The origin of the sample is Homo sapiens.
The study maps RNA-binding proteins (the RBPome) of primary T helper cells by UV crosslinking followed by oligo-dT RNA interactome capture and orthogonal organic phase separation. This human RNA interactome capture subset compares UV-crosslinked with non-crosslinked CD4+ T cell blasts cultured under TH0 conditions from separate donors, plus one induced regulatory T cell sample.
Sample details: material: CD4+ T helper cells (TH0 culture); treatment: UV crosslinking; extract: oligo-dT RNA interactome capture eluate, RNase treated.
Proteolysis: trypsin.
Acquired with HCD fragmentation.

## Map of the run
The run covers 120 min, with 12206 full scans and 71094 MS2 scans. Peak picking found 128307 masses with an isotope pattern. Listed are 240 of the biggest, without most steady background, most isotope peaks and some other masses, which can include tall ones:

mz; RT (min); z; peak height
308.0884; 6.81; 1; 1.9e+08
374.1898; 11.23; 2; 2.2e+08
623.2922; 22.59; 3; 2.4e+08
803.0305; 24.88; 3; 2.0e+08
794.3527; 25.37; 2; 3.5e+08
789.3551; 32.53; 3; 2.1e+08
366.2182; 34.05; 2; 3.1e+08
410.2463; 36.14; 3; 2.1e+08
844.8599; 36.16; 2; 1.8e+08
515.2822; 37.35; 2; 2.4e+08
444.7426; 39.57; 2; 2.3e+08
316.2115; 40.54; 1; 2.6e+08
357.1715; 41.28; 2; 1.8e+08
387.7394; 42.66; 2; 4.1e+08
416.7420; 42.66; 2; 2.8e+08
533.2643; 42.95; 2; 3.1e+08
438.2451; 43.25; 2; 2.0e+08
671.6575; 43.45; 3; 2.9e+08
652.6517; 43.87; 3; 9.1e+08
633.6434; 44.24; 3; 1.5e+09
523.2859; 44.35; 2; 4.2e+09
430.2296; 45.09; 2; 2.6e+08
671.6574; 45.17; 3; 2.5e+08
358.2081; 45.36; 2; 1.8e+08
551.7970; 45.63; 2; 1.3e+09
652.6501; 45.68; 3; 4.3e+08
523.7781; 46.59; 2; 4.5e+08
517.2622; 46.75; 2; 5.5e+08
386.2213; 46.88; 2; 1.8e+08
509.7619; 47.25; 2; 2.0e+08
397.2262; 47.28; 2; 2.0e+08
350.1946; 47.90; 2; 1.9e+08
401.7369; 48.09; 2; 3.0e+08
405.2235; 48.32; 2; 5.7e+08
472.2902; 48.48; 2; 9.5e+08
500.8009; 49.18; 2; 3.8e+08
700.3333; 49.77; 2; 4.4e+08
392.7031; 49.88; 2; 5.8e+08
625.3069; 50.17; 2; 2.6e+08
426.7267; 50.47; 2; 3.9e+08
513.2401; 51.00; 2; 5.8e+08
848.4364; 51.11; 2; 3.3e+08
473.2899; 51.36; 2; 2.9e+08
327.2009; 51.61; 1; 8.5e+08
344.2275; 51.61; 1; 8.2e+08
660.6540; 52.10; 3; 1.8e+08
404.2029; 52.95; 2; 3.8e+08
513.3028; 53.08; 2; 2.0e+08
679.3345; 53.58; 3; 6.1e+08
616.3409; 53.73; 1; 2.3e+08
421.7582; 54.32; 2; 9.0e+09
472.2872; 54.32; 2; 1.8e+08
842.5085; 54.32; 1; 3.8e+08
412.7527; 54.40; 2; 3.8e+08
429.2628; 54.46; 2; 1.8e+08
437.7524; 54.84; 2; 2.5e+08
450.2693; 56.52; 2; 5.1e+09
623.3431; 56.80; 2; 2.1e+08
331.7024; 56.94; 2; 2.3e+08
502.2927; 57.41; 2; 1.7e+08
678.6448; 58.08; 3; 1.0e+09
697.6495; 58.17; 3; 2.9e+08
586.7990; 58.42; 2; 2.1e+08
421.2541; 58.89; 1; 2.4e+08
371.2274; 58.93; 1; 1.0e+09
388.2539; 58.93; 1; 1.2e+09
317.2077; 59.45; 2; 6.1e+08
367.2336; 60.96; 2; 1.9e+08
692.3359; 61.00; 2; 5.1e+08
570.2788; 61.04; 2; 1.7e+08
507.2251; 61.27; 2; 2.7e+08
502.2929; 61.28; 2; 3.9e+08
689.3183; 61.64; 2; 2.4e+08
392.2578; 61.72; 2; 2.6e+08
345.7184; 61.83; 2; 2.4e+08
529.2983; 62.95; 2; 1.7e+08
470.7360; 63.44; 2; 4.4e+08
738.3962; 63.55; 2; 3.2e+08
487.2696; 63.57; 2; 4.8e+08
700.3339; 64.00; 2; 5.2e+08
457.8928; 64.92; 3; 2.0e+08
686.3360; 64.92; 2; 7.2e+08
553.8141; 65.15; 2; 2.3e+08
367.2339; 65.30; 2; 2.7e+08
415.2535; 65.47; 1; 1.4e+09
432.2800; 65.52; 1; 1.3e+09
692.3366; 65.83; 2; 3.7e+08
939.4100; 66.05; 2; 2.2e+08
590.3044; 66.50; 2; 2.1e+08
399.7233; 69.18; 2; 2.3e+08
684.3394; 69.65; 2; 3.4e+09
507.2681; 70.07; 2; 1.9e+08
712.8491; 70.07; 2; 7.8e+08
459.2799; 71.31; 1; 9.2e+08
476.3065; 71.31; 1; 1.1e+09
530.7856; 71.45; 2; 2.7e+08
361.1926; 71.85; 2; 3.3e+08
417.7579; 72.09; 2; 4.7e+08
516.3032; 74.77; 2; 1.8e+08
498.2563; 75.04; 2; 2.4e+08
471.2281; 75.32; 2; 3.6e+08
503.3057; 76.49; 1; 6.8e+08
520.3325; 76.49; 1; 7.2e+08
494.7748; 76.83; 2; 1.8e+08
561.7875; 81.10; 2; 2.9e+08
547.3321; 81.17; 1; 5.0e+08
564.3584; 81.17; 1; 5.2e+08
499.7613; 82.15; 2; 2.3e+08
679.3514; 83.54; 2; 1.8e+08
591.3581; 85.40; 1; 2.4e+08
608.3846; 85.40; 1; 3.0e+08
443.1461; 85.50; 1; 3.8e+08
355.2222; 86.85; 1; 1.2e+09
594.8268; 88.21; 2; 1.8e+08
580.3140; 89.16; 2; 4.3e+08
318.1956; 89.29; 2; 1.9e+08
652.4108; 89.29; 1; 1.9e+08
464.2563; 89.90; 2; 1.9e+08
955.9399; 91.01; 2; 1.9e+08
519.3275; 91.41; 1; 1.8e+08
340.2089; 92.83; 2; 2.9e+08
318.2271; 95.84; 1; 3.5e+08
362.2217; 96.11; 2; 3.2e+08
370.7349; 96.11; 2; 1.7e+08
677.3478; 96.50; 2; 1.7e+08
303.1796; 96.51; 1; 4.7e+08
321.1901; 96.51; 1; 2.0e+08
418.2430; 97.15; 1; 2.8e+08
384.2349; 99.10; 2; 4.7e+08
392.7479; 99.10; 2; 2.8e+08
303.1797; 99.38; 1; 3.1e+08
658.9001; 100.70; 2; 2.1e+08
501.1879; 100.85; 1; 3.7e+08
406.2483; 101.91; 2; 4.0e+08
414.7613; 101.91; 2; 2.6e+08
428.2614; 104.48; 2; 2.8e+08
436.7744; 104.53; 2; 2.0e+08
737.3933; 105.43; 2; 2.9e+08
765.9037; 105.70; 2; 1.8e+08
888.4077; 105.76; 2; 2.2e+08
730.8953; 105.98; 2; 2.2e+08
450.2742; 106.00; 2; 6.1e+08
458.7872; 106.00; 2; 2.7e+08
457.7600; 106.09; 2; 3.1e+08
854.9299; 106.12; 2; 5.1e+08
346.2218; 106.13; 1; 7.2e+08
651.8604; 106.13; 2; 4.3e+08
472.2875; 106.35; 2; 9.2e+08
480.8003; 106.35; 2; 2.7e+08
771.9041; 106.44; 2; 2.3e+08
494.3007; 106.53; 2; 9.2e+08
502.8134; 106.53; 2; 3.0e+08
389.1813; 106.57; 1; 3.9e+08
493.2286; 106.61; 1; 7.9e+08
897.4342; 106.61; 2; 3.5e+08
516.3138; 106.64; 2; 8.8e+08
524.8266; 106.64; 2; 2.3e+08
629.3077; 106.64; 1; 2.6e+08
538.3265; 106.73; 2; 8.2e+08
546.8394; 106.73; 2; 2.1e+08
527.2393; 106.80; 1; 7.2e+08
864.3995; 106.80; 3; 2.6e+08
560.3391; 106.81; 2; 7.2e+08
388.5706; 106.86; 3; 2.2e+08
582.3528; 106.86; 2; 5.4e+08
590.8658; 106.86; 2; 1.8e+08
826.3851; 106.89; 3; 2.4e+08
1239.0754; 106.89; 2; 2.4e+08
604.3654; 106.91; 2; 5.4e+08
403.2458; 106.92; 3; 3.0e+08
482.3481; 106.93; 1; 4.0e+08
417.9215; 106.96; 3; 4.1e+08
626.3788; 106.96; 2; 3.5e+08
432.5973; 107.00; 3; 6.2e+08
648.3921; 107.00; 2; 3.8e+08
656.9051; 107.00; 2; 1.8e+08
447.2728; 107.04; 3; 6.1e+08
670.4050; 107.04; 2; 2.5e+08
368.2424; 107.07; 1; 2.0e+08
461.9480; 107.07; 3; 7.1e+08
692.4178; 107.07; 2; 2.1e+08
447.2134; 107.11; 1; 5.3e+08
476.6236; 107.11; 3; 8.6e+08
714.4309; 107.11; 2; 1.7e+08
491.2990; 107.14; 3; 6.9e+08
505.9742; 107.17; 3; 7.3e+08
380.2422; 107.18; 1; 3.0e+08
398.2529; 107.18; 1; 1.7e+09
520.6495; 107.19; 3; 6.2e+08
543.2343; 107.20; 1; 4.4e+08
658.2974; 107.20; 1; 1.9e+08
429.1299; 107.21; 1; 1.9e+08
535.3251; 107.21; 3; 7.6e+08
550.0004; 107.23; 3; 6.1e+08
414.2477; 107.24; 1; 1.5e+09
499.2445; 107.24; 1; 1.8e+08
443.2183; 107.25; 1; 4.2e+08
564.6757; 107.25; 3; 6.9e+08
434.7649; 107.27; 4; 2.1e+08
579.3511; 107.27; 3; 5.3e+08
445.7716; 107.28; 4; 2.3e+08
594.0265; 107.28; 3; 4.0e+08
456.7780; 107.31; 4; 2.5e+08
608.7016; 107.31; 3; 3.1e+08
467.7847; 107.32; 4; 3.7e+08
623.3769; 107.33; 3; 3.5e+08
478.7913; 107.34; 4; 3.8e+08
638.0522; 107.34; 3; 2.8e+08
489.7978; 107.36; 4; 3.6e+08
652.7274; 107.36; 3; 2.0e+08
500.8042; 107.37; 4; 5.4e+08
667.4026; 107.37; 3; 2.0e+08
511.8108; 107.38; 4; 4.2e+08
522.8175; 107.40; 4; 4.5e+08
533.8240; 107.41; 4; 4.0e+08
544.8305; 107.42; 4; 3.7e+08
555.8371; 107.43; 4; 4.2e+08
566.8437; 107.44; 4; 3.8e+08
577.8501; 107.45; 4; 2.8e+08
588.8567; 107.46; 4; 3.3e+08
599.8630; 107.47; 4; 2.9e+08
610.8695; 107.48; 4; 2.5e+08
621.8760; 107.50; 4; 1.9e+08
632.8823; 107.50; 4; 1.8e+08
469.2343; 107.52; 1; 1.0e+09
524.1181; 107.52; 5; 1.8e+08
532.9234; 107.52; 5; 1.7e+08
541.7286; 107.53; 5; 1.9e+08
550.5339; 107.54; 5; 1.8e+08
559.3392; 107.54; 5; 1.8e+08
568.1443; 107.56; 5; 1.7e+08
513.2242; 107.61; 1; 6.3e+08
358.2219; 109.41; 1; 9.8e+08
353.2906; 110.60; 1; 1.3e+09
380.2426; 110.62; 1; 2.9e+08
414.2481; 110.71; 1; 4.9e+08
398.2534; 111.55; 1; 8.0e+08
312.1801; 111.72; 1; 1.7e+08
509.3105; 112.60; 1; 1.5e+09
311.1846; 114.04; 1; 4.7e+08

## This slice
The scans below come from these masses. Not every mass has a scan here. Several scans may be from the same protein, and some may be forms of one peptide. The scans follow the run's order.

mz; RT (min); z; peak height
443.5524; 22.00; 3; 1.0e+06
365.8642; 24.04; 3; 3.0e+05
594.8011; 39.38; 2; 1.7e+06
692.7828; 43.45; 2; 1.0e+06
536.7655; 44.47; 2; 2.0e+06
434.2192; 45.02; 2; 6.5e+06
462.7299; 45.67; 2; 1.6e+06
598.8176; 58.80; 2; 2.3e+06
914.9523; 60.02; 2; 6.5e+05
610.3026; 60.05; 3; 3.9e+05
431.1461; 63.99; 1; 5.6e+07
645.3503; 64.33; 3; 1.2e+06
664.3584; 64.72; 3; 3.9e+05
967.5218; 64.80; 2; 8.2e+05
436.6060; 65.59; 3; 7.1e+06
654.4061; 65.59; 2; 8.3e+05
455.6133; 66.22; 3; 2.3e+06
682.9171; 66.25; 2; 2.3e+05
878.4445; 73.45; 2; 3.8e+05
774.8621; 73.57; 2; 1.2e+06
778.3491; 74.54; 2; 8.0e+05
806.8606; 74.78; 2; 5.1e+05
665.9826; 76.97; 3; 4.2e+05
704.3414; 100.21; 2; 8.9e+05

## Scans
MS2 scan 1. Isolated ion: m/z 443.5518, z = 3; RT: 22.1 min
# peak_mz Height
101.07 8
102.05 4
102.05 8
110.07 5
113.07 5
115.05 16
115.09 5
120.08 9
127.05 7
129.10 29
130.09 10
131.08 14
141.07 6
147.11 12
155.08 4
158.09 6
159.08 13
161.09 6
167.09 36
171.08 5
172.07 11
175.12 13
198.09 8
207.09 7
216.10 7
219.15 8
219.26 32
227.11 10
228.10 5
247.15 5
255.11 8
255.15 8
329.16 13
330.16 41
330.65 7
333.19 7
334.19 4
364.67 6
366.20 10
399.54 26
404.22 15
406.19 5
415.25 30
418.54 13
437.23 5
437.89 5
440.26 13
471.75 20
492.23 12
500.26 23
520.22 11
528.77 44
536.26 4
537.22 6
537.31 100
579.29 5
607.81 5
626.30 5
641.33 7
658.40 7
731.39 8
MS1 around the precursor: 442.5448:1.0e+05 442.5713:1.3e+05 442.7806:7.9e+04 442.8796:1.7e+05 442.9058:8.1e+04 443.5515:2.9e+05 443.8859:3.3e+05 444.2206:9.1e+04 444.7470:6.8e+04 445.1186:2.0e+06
Marked peaks: y1 175.12; y4 440.26; y5 537.31; y6 731.39; y6++ 366.20; y8++ 471.75; y9++ 500.26; y10++ 528.77; y11++ 579.29; y12++ 607.81; b2 115.05; b3 172.07; y1-NH3 158.09; y2-NH3 255.15; b4-H2O 255.11; int(GGT-H2O) 198.09; int(GGT) 216.10; Imm-H 110.07
Rank 1: GGGTGGPNH(+57.02)PPAPR
Certainty: strong, 90%
Source protein: Protein PRRC2A (PRRC2A, P48634)

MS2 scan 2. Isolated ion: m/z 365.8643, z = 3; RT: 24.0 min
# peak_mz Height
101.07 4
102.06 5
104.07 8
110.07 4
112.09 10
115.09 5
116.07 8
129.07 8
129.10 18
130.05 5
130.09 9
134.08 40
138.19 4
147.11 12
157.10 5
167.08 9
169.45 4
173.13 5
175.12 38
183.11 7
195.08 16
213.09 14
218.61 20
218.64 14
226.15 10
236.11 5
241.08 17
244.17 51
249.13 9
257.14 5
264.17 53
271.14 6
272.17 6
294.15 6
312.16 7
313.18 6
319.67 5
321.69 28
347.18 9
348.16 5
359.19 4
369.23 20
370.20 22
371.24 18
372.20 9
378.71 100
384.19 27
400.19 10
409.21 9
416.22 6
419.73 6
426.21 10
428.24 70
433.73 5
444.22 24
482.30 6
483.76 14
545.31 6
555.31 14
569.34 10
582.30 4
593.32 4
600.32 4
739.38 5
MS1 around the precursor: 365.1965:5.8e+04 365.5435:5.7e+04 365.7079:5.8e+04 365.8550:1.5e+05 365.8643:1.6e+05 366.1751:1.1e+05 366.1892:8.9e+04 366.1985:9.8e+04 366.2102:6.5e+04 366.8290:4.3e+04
Marked peaks: y1 147.11; y2 244.17; y3 359.19; y5 555.31; b4 444.22; b5++ 271.14; b6++ 319.67; y1-H2O 129.10; y1-NH3 130.09; y2-H2O 226.15; b4-H2O 426.21; a1 102.06; a4 416.22; Imm-R-NH3 112.09
Rank 1: ERGTPPVDPK
Certainty: very strong, 99%
Source protein: Protein PRRC2A (PRRC2A, P48634)

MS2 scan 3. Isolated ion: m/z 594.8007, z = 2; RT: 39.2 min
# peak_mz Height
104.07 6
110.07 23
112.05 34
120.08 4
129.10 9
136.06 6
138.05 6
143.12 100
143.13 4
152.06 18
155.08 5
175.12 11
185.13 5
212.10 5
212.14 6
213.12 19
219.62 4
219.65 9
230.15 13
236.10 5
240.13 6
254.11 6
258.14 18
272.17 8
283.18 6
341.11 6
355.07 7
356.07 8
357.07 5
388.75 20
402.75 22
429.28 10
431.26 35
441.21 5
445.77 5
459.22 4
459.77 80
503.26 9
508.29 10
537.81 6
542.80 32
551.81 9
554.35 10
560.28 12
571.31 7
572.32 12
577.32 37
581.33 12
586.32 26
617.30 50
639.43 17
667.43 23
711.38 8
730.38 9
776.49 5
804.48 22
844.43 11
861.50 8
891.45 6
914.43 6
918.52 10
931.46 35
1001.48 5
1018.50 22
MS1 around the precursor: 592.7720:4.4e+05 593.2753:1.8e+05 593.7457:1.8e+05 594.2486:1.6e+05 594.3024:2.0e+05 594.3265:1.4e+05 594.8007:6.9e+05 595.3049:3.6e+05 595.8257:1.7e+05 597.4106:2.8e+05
Marked peaks: y1 175.12; y5 503.26; y6 560.28; y7 617.30; y8 730.38; y9 844.43; y10 931.46; y11 1018.50; b2 258.14; b4 459.22; y10-NH3 914.43; b2-H2O 240.13; b4-H2O 441.21; a1 143.12; a2 230.15; int(GGP) 212.10
Rank 1: (+57.02)-LSSNLGGPGSSR
Certainty: moderate, 80%
Source protein: Protein PRRC2A (PRRC2A, P48634), if the peptide is right

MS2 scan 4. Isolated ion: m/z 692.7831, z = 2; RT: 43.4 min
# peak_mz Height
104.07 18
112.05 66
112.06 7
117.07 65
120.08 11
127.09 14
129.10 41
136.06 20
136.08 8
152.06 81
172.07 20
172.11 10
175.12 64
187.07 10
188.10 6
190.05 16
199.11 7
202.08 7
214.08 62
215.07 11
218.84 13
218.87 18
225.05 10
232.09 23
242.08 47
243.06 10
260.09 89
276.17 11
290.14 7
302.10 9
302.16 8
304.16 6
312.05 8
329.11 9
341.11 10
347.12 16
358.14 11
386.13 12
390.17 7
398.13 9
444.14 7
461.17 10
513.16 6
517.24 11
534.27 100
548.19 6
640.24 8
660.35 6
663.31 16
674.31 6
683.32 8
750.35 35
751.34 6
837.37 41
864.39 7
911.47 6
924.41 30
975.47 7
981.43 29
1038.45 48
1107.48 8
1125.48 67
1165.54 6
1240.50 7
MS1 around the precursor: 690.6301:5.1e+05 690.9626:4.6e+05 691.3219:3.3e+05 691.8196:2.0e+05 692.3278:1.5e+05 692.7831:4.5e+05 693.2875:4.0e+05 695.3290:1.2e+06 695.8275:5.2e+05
Marked peaks: y1 175.12; y2 290.14; y4 534.27; y5 663.31; y6 750.35; y7 837.37; y8 924.41; y9 981.43; y10 1038.45; y11 1125.48; y12 1240.50; b2 260.09; b3 347.12; b5 461.17; b6 548.19; y4-NH3 517.24; y11-H2O 1107.48; b2-H2O 242.08; b3-H2O 329.11; b4-H2O 386.13; a1 117.07; a2 232.09; int(SGG) 202.08; Imm-F 120.08
Rank 1: (+57.02)-SDSGGSSSEPFDR
Certainty: moderate, 75%
Next best: SD(+57.02)SGGSSSEPFDR - very weak, 10%
Same sequence; the site is what is uncertain.
Source protein: Protein PRRC2A (PRRC2A, P48634)

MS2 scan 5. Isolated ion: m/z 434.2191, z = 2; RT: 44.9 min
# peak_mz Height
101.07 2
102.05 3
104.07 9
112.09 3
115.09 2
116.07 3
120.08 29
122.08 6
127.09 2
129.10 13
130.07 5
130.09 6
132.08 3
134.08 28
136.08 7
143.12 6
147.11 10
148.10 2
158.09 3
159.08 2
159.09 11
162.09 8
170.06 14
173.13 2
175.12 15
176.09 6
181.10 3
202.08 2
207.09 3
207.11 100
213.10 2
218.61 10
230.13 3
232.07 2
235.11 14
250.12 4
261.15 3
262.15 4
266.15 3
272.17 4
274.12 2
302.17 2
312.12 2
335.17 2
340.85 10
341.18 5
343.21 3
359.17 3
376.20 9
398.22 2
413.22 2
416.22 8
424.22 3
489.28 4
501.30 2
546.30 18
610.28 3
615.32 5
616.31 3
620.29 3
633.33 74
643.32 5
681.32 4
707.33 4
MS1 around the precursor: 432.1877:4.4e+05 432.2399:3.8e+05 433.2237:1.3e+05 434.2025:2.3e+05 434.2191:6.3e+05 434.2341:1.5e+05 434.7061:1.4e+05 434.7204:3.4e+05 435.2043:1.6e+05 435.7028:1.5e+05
Marked peaks: y1 175.12; y2 262.15; y3 376.20; y4 489.28; y5 546.30; y6 633.33; b2 235.11; y1-NH3 158.09; y3-NH3 359.17; y6-H2O 615.32; y6-NH3 616.31; a2 207.11; int(NS) 202.08; Imm-R-NH3 112.09; Imm-F 120.08
Rank 1: SFSGLNSR
Certainty: very strong, 99%
Source protein: Protein PRRC2A (PRRC2A, P48634)

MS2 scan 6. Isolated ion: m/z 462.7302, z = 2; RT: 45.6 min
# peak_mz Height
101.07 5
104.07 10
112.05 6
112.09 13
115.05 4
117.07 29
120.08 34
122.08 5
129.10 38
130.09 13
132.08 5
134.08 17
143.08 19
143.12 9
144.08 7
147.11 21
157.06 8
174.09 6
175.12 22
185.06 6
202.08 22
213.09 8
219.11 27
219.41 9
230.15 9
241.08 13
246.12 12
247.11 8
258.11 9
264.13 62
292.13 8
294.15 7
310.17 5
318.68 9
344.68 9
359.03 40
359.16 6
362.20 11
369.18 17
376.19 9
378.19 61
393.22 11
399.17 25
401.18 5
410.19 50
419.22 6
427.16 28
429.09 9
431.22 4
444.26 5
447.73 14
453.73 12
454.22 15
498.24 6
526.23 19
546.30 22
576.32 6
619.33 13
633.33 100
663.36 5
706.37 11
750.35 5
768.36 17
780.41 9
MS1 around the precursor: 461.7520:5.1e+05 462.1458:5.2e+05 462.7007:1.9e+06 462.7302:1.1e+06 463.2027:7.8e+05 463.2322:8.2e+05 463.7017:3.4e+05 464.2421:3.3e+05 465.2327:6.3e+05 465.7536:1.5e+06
Relative to scan 5, the neutral mass is about 57.02 Da heavier. Shared peaks include scan 5's y1, y3, y5 and y6. Moved by the same mass: scan 5's b2 to 292.13.
Marked peaks: y1 175.12; y3 376.19; y5 546.30; y6 633.33; y7 780.41; b2 292.13; y3-NH3 359.16; a1 117.07; a2 264.13; Imm-R-NH3 112.09; Imm-F 120.08
Rank 1: (+57.02)-SFSGLNSR
Certainty: moderate, 65%
Source protein: Protein PRRC2A (PRRC2A, P48634), if the peptide is right

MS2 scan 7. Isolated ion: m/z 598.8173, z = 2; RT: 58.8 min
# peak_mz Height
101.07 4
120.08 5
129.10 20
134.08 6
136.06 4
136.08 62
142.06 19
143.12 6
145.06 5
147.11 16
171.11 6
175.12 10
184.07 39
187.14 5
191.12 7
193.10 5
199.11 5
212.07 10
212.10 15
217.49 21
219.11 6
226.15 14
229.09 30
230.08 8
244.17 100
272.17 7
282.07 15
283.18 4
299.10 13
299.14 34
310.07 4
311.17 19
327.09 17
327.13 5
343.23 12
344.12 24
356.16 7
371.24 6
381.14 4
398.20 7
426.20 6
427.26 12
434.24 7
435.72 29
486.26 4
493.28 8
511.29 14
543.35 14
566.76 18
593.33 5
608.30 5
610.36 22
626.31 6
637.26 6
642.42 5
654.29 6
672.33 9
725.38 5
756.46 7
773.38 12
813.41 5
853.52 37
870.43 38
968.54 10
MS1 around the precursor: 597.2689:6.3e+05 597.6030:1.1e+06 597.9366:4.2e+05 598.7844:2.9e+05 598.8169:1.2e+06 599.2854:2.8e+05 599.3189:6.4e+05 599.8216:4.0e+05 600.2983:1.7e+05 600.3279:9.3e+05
Marked peaks: y1 147.11; y2 244.17; y3 343.23; y5 543.35; y6 642.42; y7 756.46; y8 853.52; y8++ 427.26; y9 968.54; b2 229.09; b3 344.12; b6 654.29; y1-H2O 129.10; y2-H2O 226.15; b2-NH3 212.07; b3-NH3 327.09; b6-NH3 637.26; int(PNV) 311.17; int(NDP) 327.13; int(PNVS) 398.20; int(DPNV) 426.20; int(PNVSL) 511.29; int(PNVSLV) 610.36
Rank 1: (+57.02)-GNDPNVSLVPK
Certainty: weak, 45%
Source protein: Protein PRRC2A (PRRC2A, P48634), if the peptide is right

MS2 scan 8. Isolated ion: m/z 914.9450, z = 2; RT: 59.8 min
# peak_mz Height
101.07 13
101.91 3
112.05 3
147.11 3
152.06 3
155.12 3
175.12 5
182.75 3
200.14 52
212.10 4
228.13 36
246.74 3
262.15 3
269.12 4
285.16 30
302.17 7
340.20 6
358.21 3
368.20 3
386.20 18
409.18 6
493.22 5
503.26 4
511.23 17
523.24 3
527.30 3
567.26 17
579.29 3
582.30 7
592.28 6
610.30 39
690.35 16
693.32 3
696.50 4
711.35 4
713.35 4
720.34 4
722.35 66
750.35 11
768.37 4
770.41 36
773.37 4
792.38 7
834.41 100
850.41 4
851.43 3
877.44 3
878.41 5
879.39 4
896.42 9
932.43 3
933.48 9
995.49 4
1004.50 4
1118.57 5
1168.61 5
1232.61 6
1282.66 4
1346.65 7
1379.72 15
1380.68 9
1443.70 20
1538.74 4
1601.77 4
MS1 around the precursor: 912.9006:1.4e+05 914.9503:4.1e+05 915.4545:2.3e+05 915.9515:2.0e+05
Marked peaks: y1 175.12; y2 262.15; y3 409.18; y5 567.26; y8 834.41; y9 933.48; y10 1004.50; y12 1118.57; y14 1232.61; y16 1346.65; y17 1443.70; y17++ 722.35; y19 1601.77; b2 228.13; b3 285.16; b4 386.20; b9 711.35; b10 768.37; b12 896.42; b13 995.49; y5-CH4SO 503.26; y7-NH3 720.34; y8-CH4SO 770.41; y14-CH4SO 1168.61; y16-CH4SO 1282.66; y17-CH4SO++ 690.35; y17-H2O++ 713.35; y19-H2O++ 792.38; b4-H2O 368.20; b7-H2O 579.29; b9-H2O 693.32; b10-H2O 750.35; b12-H2O 878.41; a1 101.07; a2 200.14; a4 358.21; int(PGG) 212.10; int(PGGG) 269.12
Rank 1: (+57.02)-AVGTPGGGGGGAVPGISAM(+15.99)SR
Certainty: weak, 40%
Source protein: Protein PRRC2A (PRRC2A, P48634), if the peptide is right

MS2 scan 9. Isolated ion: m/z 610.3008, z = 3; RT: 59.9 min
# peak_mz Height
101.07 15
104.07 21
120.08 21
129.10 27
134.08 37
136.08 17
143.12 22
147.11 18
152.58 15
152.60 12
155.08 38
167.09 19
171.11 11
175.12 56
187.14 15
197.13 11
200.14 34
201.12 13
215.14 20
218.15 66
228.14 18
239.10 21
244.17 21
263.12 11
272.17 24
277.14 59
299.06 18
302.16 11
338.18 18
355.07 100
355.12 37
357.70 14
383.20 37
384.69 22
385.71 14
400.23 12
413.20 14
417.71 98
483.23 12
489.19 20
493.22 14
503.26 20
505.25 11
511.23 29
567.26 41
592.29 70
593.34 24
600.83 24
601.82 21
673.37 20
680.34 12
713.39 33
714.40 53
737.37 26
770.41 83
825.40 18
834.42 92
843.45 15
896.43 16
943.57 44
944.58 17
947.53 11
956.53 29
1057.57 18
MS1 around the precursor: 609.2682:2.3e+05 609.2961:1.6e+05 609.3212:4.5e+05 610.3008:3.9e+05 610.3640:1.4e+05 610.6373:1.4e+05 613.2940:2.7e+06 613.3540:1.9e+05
Marked peaks: none
Rank 1: unidentified

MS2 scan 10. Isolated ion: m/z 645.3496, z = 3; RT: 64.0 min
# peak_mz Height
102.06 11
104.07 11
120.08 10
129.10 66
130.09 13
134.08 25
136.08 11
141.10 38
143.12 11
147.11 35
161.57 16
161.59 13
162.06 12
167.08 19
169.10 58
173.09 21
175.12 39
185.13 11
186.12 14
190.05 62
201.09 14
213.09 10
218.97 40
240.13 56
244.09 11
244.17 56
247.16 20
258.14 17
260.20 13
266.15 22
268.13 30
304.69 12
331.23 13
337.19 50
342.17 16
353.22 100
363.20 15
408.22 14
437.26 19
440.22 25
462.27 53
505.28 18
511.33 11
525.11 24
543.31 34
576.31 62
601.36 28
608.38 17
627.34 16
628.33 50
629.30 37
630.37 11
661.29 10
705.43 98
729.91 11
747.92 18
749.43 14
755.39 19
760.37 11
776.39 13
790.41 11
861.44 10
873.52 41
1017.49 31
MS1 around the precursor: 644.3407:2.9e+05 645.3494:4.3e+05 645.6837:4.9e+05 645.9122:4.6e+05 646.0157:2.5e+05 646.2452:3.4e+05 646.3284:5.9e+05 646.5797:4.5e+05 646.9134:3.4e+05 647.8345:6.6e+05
Marked peaks: y1 147.11; y2 244.17; y5 511.33; y6 608.38; y6++ 304.69; y7 705.43; y7++ 353.22; y9 873.52; y9++ 437.26; y16++ 747.92; b2 201.09; b5 440.22; b9 776.39; y1-H2O 129.10; y1-NH3 130.09; a2 173.09; int(PAA) 240.13; int(APP) 266.15; int(PAAP) 337.19; int(PAPP) 363.20; int(PPPAV) 462.27; int(PAAPPA) 505.28; Imm-E 102.06
Rank 1: AEPAAPPAAPSTPAPPPAVPK
Certainty: strong, 90%
Source protein: Protein PRRC2A (PRRC2A, P48634)

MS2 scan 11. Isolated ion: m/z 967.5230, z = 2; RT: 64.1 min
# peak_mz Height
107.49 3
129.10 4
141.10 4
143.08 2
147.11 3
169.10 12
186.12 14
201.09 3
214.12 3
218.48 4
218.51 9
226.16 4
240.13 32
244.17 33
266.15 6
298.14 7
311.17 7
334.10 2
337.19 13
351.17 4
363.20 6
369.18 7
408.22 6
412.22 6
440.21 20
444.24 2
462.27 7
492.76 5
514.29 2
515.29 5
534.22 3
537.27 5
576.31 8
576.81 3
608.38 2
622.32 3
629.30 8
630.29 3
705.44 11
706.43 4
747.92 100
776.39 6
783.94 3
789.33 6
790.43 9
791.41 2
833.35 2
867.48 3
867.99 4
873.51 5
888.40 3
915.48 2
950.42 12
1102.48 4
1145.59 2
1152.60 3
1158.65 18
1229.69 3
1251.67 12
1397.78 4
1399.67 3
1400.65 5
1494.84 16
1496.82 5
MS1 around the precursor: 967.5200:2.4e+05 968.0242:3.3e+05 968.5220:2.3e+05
Same neutral mass as scan 10, at another charge and at about the same time. The peaks in common include that scan's b5, b9, y1, y2, y6, y7, y9 and y16++.
Marked peaks: y1 147.11; y2 244.17; y6 608.38; y7 705.44; y9 873.51; y12 1158.65; y13 1229.69; y15 1397.78; y16 1494.84; y16++ 747.92; y19++ 867.48; b2 201.09; b3 298.14; b4 369.18; b5 440.21; b6 537.27; b9 776.39; y1-H2O 129.10; y2-H2O 226.16; b4-H2O 351.17; a5 412.22; int(PA-CO) 141.10; int(AA) 143.08; int(PA) 169.10; int(PAA) 240.13; int(APP) 266.15; int(PAAP) 337.19; int(PAPP) 363.20; int(PPPAV) 462.27; y19++ M+1 867.99
Rank 1: AEPAAPPAAPSTPAPPPAVPK
Certainty: very strong, 99%
Source protein: Protein PRRC2A (PRRC2A, P48634)

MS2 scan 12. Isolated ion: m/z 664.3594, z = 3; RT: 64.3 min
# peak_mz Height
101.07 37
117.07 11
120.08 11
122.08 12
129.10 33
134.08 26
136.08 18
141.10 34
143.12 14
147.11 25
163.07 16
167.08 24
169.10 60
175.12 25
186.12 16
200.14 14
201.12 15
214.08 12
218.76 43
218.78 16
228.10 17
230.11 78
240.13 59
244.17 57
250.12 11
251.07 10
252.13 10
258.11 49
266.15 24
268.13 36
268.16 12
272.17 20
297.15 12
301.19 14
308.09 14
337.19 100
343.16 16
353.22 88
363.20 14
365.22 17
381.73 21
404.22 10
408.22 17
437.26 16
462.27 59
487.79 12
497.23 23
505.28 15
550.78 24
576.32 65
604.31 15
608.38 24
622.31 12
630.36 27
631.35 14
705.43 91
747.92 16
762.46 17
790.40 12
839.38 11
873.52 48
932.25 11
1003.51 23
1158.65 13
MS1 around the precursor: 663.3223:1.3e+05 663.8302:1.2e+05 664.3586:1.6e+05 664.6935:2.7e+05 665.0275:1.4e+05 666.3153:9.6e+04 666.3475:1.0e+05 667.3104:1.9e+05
Marked peaks: y1 147.11; y2 244.17; y6 608.38; y7 705.43; y7++ 353.22; y9 873.52; y9++ 437.26; y10++ 487.79; y12 1158.65; y16++ 747.92; b2 258.11; b5 497.23; y1-H2O 129.10; a2 230.11; int(PAA) 240.13; int(APP) 266.15; int(PAAP) 337.19; int(PAPP) 363.20; int(PPAV) 365.22; int(PPPAV) 462.27
Rank 1: AE(+57.02)PAAPPAAPSTPAPPPAVPK
Certainty: very weak, 20%
Next best: (+57.02)-AEPAAPPAAPSTPAPPPAVPK - very weak, 20%
Same sequence; the site is what is uncertain.
Source protein: Protein PRRC2A (PRRC2A, P48634), if the peptide is right

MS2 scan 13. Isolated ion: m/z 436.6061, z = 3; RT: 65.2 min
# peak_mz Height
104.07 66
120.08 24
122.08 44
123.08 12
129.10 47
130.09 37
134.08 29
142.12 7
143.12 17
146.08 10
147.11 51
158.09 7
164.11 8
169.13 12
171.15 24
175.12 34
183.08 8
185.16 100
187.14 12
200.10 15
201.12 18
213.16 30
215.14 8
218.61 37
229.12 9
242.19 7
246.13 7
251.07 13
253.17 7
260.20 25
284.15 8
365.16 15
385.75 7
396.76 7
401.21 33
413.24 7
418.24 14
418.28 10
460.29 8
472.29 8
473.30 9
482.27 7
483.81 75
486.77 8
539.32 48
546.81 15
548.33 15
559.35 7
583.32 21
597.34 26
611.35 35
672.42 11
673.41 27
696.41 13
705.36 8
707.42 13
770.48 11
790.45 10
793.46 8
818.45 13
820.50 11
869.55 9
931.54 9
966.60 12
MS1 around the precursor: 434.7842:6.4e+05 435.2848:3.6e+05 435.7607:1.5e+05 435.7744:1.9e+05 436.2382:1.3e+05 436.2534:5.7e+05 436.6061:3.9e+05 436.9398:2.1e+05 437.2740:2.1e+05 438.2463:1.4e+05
Marked peaks: y1 147.11; y2 260.20; y3++ 187.14; y7 770.48; y7++ 385.75; y8 869.55; y9 966.60; y9++ 483.81; y10++ 548.33; b2 213.16; y1-H2O 129.10; y1-NH3 130.09; y2-H2O 242.19; y10-H2O++ 539.32; a2 185.16
Rank 1: LVEPVGRPSILK
Certainty: very strong, 99%
Source protein: Protein PRRC2A (PRRC2A, P48634)

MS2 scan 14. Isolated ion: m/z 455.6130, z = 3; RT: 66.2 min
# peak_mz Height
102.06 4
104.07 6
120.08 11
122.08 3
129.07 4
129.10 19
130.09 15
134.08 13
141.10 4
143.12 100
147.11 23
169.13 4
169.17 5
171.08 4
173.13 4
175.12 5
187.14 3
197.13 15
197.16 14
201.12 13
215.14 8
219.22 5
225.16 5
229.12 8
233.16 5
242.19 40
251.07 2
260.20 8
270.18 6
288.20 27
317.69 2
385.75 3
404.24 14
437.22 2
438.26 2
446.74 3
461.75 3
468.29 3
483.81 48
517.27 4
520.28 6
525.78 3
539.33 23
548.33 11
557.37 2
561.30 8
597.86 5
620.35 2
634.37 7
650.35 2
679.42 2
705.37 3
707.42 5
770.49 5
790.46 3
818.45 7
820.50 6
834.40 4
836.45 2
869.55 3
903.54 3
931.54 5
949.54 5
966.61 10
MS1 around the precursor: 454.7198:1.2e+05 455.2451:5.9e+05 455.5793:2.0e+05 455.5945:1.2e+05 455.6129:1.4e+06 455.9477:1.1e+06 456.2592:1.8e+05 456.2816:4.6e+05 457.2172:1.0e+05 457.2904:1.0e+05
Relative to scan 13, this peptide measures about 57.02 Da heavier. Recurring here: that scan's y2, y3++, y7, y7++, y8, y9, y9++ and y10++. Shifted by that mass: that scan's b2 to 270.18.
Marked peaks: y1 147.11; y2 260.20; y3++ 187.14; y5 557.37; y7 770.49; y7++ 385.75; y8 869.55; y9 966.61; y9++ 483.81; y10++ 548.33; y11++ 597.86; b2 270.18; y1-H2O 129.10; y1-NH3 130.09; y10-H2O++ 539.33; b7-H2O 790.46; a1 143.12; a2 242.19; int(PV-CO) 169.13; int(SI-CO) 173.13; int(PV) 197.13; int(SI) 201.12; int(VE) 229.12; Imm-E 102.06
Rank 1: (+57.02)-LVEPVGRPSILK
Certainty: strong, 85%
Source protein: Protein PRRC2A (PRRC2A, P48634)

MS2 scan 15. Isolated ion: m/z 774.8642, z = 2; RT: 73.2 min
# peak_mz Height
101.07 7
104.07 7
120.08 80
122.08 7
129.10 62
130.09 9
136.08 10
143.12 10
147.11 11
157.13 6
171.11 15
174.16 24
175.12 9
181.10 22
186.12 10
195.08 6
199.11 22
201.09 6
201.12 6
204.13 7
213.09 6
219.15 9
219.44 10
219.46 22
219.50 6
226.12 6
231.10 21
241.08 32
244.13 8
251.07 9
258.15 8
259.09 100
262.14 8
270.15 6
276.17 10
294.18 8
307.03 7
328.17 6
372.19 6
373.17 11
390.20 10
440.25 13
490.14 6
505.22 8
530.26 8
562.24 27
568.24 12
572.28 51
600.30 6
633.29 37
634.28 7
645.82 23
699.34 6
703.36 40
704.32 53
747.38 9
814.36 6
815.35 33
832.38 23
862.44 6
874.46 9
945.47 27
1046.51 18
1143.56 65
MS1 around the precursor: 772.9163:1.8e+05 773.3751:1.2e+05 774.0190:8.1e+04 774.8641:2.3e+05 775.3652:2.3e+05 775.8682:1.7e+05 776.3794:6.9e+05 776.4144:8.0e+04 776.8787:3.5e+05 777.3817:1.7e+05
Marked peaks: y1 147.11; y2 262.14; y3 390.20; y4 505.22; y5 562.24; y6 633.29; y7 704.32; y8 832.38; y9 945.47; y10 1046.51; y11 1143.56; y11++ 572.28; y12++ 645.82; b2 259.09; y1-H2O 129.10; y1-NH3 130.09; y2-H2O 244.13; y3-H2O 372.19; y3-NH3 373.17; y8-H2O 814.36; y8-NH3 815.35; b2-H2O 241.08; b6-H2O 699.34; a2 231.10; int(PT-CO) 171.11; int(PT-H2O) 181.10; int(PT) 199.11; int(PTLQ) 440.25; Imm-Q 101.07; Imm-F 120.08
Rank 1: EEFPTLQAAGDQDK
Certainty: very strong, 99%
Source protein: Protein PRRC2A (PRRC2A, P48634)

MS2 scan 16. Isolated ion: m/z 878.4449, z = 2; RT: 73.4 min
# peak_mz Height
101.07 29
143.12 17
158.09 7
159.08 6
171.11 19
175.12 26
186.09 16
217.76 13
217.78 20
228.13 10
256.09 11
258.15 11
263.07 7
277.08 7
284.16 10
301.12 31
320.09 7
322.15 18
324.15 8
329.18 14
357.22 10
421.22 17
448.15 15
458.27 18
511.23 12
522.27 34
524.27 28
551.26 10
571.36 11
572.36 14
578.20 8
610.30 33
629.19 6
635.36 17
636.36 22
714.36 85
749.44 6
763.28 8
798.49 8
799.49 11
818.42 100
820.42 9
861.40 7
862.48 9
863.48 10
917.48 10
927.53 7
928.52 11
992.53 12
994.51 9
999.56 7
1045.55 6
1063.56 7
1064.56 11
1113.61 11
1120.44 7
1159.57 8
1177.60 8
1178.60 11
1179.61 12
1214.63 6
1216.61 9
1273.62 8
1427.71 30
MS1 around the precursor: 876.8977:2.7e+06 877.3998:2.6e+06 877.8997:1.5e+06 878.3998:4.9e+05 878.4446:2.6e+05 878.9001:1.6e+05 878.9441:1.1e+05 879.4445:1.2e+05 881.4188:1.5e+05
Marked peaks: y1 175.12; y5 551.26; y8 818.42; y9 917.48; y11 1045.55; y14 1216.61; y15 1273.62; y17 1427.71; y17++ 714.36; b2 171.11; b3 228.13; b4 329.18; y1-NH3 158.09; b7-H2O 522.27; a2 143.12; int(GGA) 186.09
Rank 1: AVGTPGGGGGGAVPGISAMSR
Certainty: very strong, 99%
Source protein: Protein PRRC2A (PRRC2A, P48634)

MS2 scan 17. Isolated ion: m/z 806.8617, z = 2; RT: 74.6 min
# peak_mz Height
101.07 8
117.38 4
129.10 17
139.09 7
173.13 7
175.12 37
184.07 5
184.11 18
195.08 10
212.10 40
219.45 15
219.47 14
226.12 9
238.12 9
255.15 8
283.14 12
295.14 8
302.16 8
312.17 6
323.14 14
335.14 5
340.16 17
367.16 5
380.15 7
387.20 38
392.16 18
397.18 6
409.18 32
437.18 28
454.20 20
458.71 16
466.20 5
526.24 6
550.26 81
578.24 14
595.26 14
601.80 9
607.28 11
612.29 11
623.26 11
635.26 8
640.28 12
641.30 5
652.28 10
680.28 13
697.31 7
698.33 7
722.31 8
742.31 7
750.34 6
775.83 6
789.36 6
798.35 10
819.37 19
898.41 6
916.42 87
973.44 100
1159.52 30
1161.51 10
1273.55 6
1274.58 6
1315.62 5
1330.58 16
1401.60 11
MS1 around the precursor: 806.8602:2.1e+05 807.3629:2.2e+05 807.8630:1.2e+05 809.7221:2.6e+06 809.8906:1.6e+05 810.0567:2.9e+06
Marked peaks: y1 175.12; y3 387.20; y4 550.26; y6 722.31; y7 819.37; y8 916.42; y8++ 458.71; y9 973.44; y10 1159.52; y11 1273.55; y12 1330.58; y13 1401.60; b2 212.10; b3 283.14; b4 340.16; b5 454.20; b6 640.28; b7 697.31; y8-H2O 898.41; b5-NH3 437.18; b6-NH3 623.26; b7-NH3 680.28; a2 184.11; a3 255.15; a4 312.17; p-NH3++ 798.35; int(PAG) 226.12; int(PPGD) 367.16
Rank 1: (+57.02)-GPAGNWGPPGDYPDR
Certainty: very weak, 35%
Source protein: Protein PRRC2A (PRRC2A, P48634), if the peptide is right

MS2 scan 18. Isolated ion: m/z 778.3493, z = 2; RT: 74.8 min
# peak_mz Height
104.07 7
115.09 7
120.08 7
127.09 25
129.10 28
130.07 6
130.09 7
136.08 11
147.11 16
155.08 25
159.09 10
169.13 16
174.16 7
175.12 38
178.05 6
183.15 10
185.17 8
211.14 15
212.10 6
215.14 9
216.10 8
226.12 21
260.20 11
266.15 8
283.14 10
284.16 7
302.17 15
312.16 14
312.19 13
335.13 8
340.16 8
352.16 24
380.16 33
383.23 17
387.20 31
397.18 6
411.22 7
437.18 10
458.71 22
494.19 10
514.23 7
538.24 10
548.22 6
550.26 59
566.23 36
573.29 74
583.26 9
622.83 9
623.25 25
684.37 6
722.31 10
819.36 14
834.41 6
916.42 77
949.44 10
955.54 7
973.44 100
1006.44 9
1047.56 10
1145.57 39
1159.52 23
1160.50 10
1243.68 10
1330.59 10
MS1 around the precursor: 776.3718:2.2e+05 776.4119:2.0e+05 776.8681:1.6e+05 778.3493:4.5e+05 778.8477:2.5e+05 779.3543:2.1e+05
Marked peaks: y1 175.12; y3 387.20; y4 550.26; y6 722.31; y7 819.36; y8 916.42; y8++ 458.71; y9 973.44; y10 1159.52; y12 1330.59; b2 155.08; b3 226.12; b4 283.14; b5 397.18; b6 583.26; b11 1006.44; b5-NH3 380.16; b6-NH3 566.23; a2 127.09; int(PAGN) 340.16; Imm-Y 136.08; Imm-W 159.09
Rank 1: GPAGNWGPPGDYPDR
Certainty: very strong, 99%
Source protein: Protein PRRC2A (PRRC2A, P48634)

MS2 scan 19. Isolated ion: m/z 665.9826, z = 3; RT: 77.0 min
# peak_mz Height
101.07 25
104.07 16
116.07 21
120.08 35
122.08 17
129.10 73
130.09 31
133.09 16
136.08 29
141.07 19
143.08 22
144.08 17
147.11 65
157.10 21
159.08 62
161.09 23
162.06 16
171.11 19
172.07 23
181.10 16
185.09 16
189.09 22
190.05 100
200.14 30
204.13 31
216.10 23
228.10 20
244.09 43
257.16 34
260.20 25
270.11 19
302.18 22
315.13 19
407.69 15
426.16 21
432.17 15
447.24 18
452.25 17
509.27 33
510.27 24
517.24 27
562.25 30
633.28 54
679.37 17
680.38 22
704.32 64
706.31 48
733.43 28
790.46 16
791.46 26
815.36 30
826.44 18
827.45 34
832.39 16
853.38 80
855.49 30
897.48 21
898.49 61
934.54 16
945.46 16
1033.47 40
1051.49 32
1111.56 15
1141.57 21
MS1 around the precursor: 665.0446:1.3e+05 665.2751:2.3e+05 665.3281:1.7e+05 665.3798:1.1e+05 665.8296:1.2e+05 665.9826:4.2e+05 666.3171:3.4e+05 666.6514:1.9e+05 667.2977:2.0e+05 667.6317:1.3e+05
Marked peaks: y1 147.11; y5 562.25; y6 633.28; y7 704.32; y9 945.46; b5 706.31; b6 853.38; b8 1051.49; y1-H2O 129.10; y1-NH3 130.09; y8-NH3 815.36; y8-H2O++ 407.69; b8-H2O 1033.47; b8-H2O++ 517.24; int(AGD) 244.09; int(AAGD) 315.13; Imm-Q 101.07; Imm-F 120.08
Rank 1: FSRE(+57.02)EFPTLQAAGDQDK
Certainty: very weak, 25%
Next best: FSREE(+57.02)FPTLQAAGDQDK - very weak, 25%; (+57.02)-FSREEFPTLQAAGDQDK - very weak, 20%
Same sequence; the site is what is uncertain.
Source protein: Protein PRRC2A (PRRC2A, P48634), if the peptide is right

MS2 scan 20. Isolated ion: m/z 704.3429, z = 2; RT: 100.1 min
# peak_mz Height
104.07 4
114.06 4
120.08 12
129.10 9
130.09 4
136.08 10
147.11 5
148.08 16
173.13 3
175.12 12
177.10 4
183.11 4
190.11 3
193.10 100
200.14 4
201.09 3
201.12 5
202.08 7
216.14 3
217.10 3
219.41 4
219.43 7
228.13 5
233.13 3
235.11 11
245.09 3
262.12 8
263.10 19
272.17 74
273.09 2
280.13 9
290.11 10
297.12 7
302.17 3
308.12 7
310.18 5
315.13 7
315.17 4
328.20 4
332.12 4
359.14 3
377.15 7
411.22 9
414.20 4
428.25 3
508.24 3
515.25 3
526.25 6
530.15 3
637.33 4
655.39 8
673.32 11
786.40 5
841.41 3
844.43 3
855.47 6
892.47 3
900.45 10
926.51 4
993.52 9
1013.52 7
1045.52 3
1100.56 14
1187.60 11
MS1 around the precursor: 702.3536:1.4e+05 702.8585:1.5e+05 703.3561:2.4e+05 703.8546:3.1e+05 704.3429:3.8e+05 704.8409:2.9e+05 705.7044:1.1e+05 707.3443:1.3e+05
Marked peaks: y1 147.11; y2 310.18; y3 411.22; y4 526.25; y5 673.32; y6 786.40; y7 900.45; y8 1013.52; y9 1100.56; y10 1187.60; b2 308.12; b4 508.24; y1-H2O 129.10; y1-NH3 130.09; b2-H2O 290.11; b3-H2O 377.15; a1 193.10; a2 280.13; int(SL-CO) 173.13; int(SL-H2O) 183.11; int(LN-CO) 200.14; int(SL) 201.12; int(LN) 228.13; int(FD-CO) 235.11; int(FD) 263.10; int(SLN) 315.17; Imm-F 120.08; Imm-Y 136.08
Rank 1: (+57.02)-YSSLNLFDTYK
Certainty: strong, 85%
Source protein: Protein PRRC2A (PRRC2A, P48634)

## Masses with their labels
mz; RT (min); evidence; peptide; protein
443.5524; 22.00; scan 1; GGGTGGPNH(+57.02)PPAPR; PRRC2A
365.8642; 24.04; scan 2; ERGTPPVDPK; PRRC2A
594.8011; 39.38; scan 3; (+57.02)-LSSNLGGPGSSR (uncertain); PRRC2A, if the peptide is right
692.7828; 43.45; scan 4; (+57.02)-SDSGGSSSEPFDR (site uncertain); PRRC2A
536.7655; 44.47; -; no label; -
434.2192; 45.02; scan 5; SFSGLNSR; PRRC2A
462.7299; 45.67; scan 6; (+57.02)-SFSGLNSR (uncertain); PRRC2A, if the peptide is right
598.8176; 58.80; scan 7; (+57.02)-GNDPNVSLVPK (only a guess); PRRC2A, if the peptide is right
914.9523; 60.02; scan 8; (+57.02)-AVGTPGGGGGGAVPGISAM(+15.99)SR (only a guess); PRRC2A, if the peptide is right
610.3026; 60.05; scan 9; no label; -
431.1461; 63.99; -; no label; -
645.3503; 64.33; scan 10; AEPAAPPAAPSTPAPPPAVPK; PRRC2A
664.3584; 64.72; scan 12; AE(+57.02)PAAPPAAPSTPAPPPAVPK (only a guess); PRRC2A, if the peptide is right
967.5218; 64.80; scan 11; AEPAAPPAAPSTPAPPPAVPK; PRRC2A
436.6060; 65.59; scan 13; LVEPVGRPSILK; PRRC2A
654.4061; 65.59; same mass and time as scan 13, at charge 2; LVEPVGRPSILK; PRRC2A
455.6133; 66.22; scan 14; (+57.02)-LVEPVGRPSILK; PRRC2A
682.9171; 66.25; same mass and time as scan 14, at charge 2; (+57.02)-LVEPVGRPSILK; PRRC2A
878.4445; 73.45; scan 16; AVGTPGGGGGGAVPGISAMSR; PRRC2A
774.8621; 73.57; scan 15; EEFPTLQAAGDQDK; PRRC2A
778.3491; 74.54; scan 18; GPAGNWGPPGDYPDR; PRRC2A
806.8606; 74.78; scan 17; (+57.02)-GPAGNWGPPGDYPDR (only a guess); PRRC2A, if the peptide is right
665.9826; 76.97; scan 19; FSRE(+57.02)EFPTLQAAGDQDK (only a guess); PRRC2A, if the peptide is right
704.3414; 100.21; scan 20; (+57.02)-YSSLNLFDTYK; PRRC2A

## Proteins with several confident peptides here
- Scans 1, 2, 4, 5, 10, 11, 13, 14, 15, 16, 18 and 20: 10 peptides of Protein PRRC2A (PRRC2A, P48634). These scans cover residues 17-27, 168-181, 297-308, 418-432, 506-526, 759-771, 779-788, 1067-1080, 1350-1370 and 2082-2089 of its 2157 residues. Scans 3, 6, 7, 8, 12, 17 and 19 may belong here too.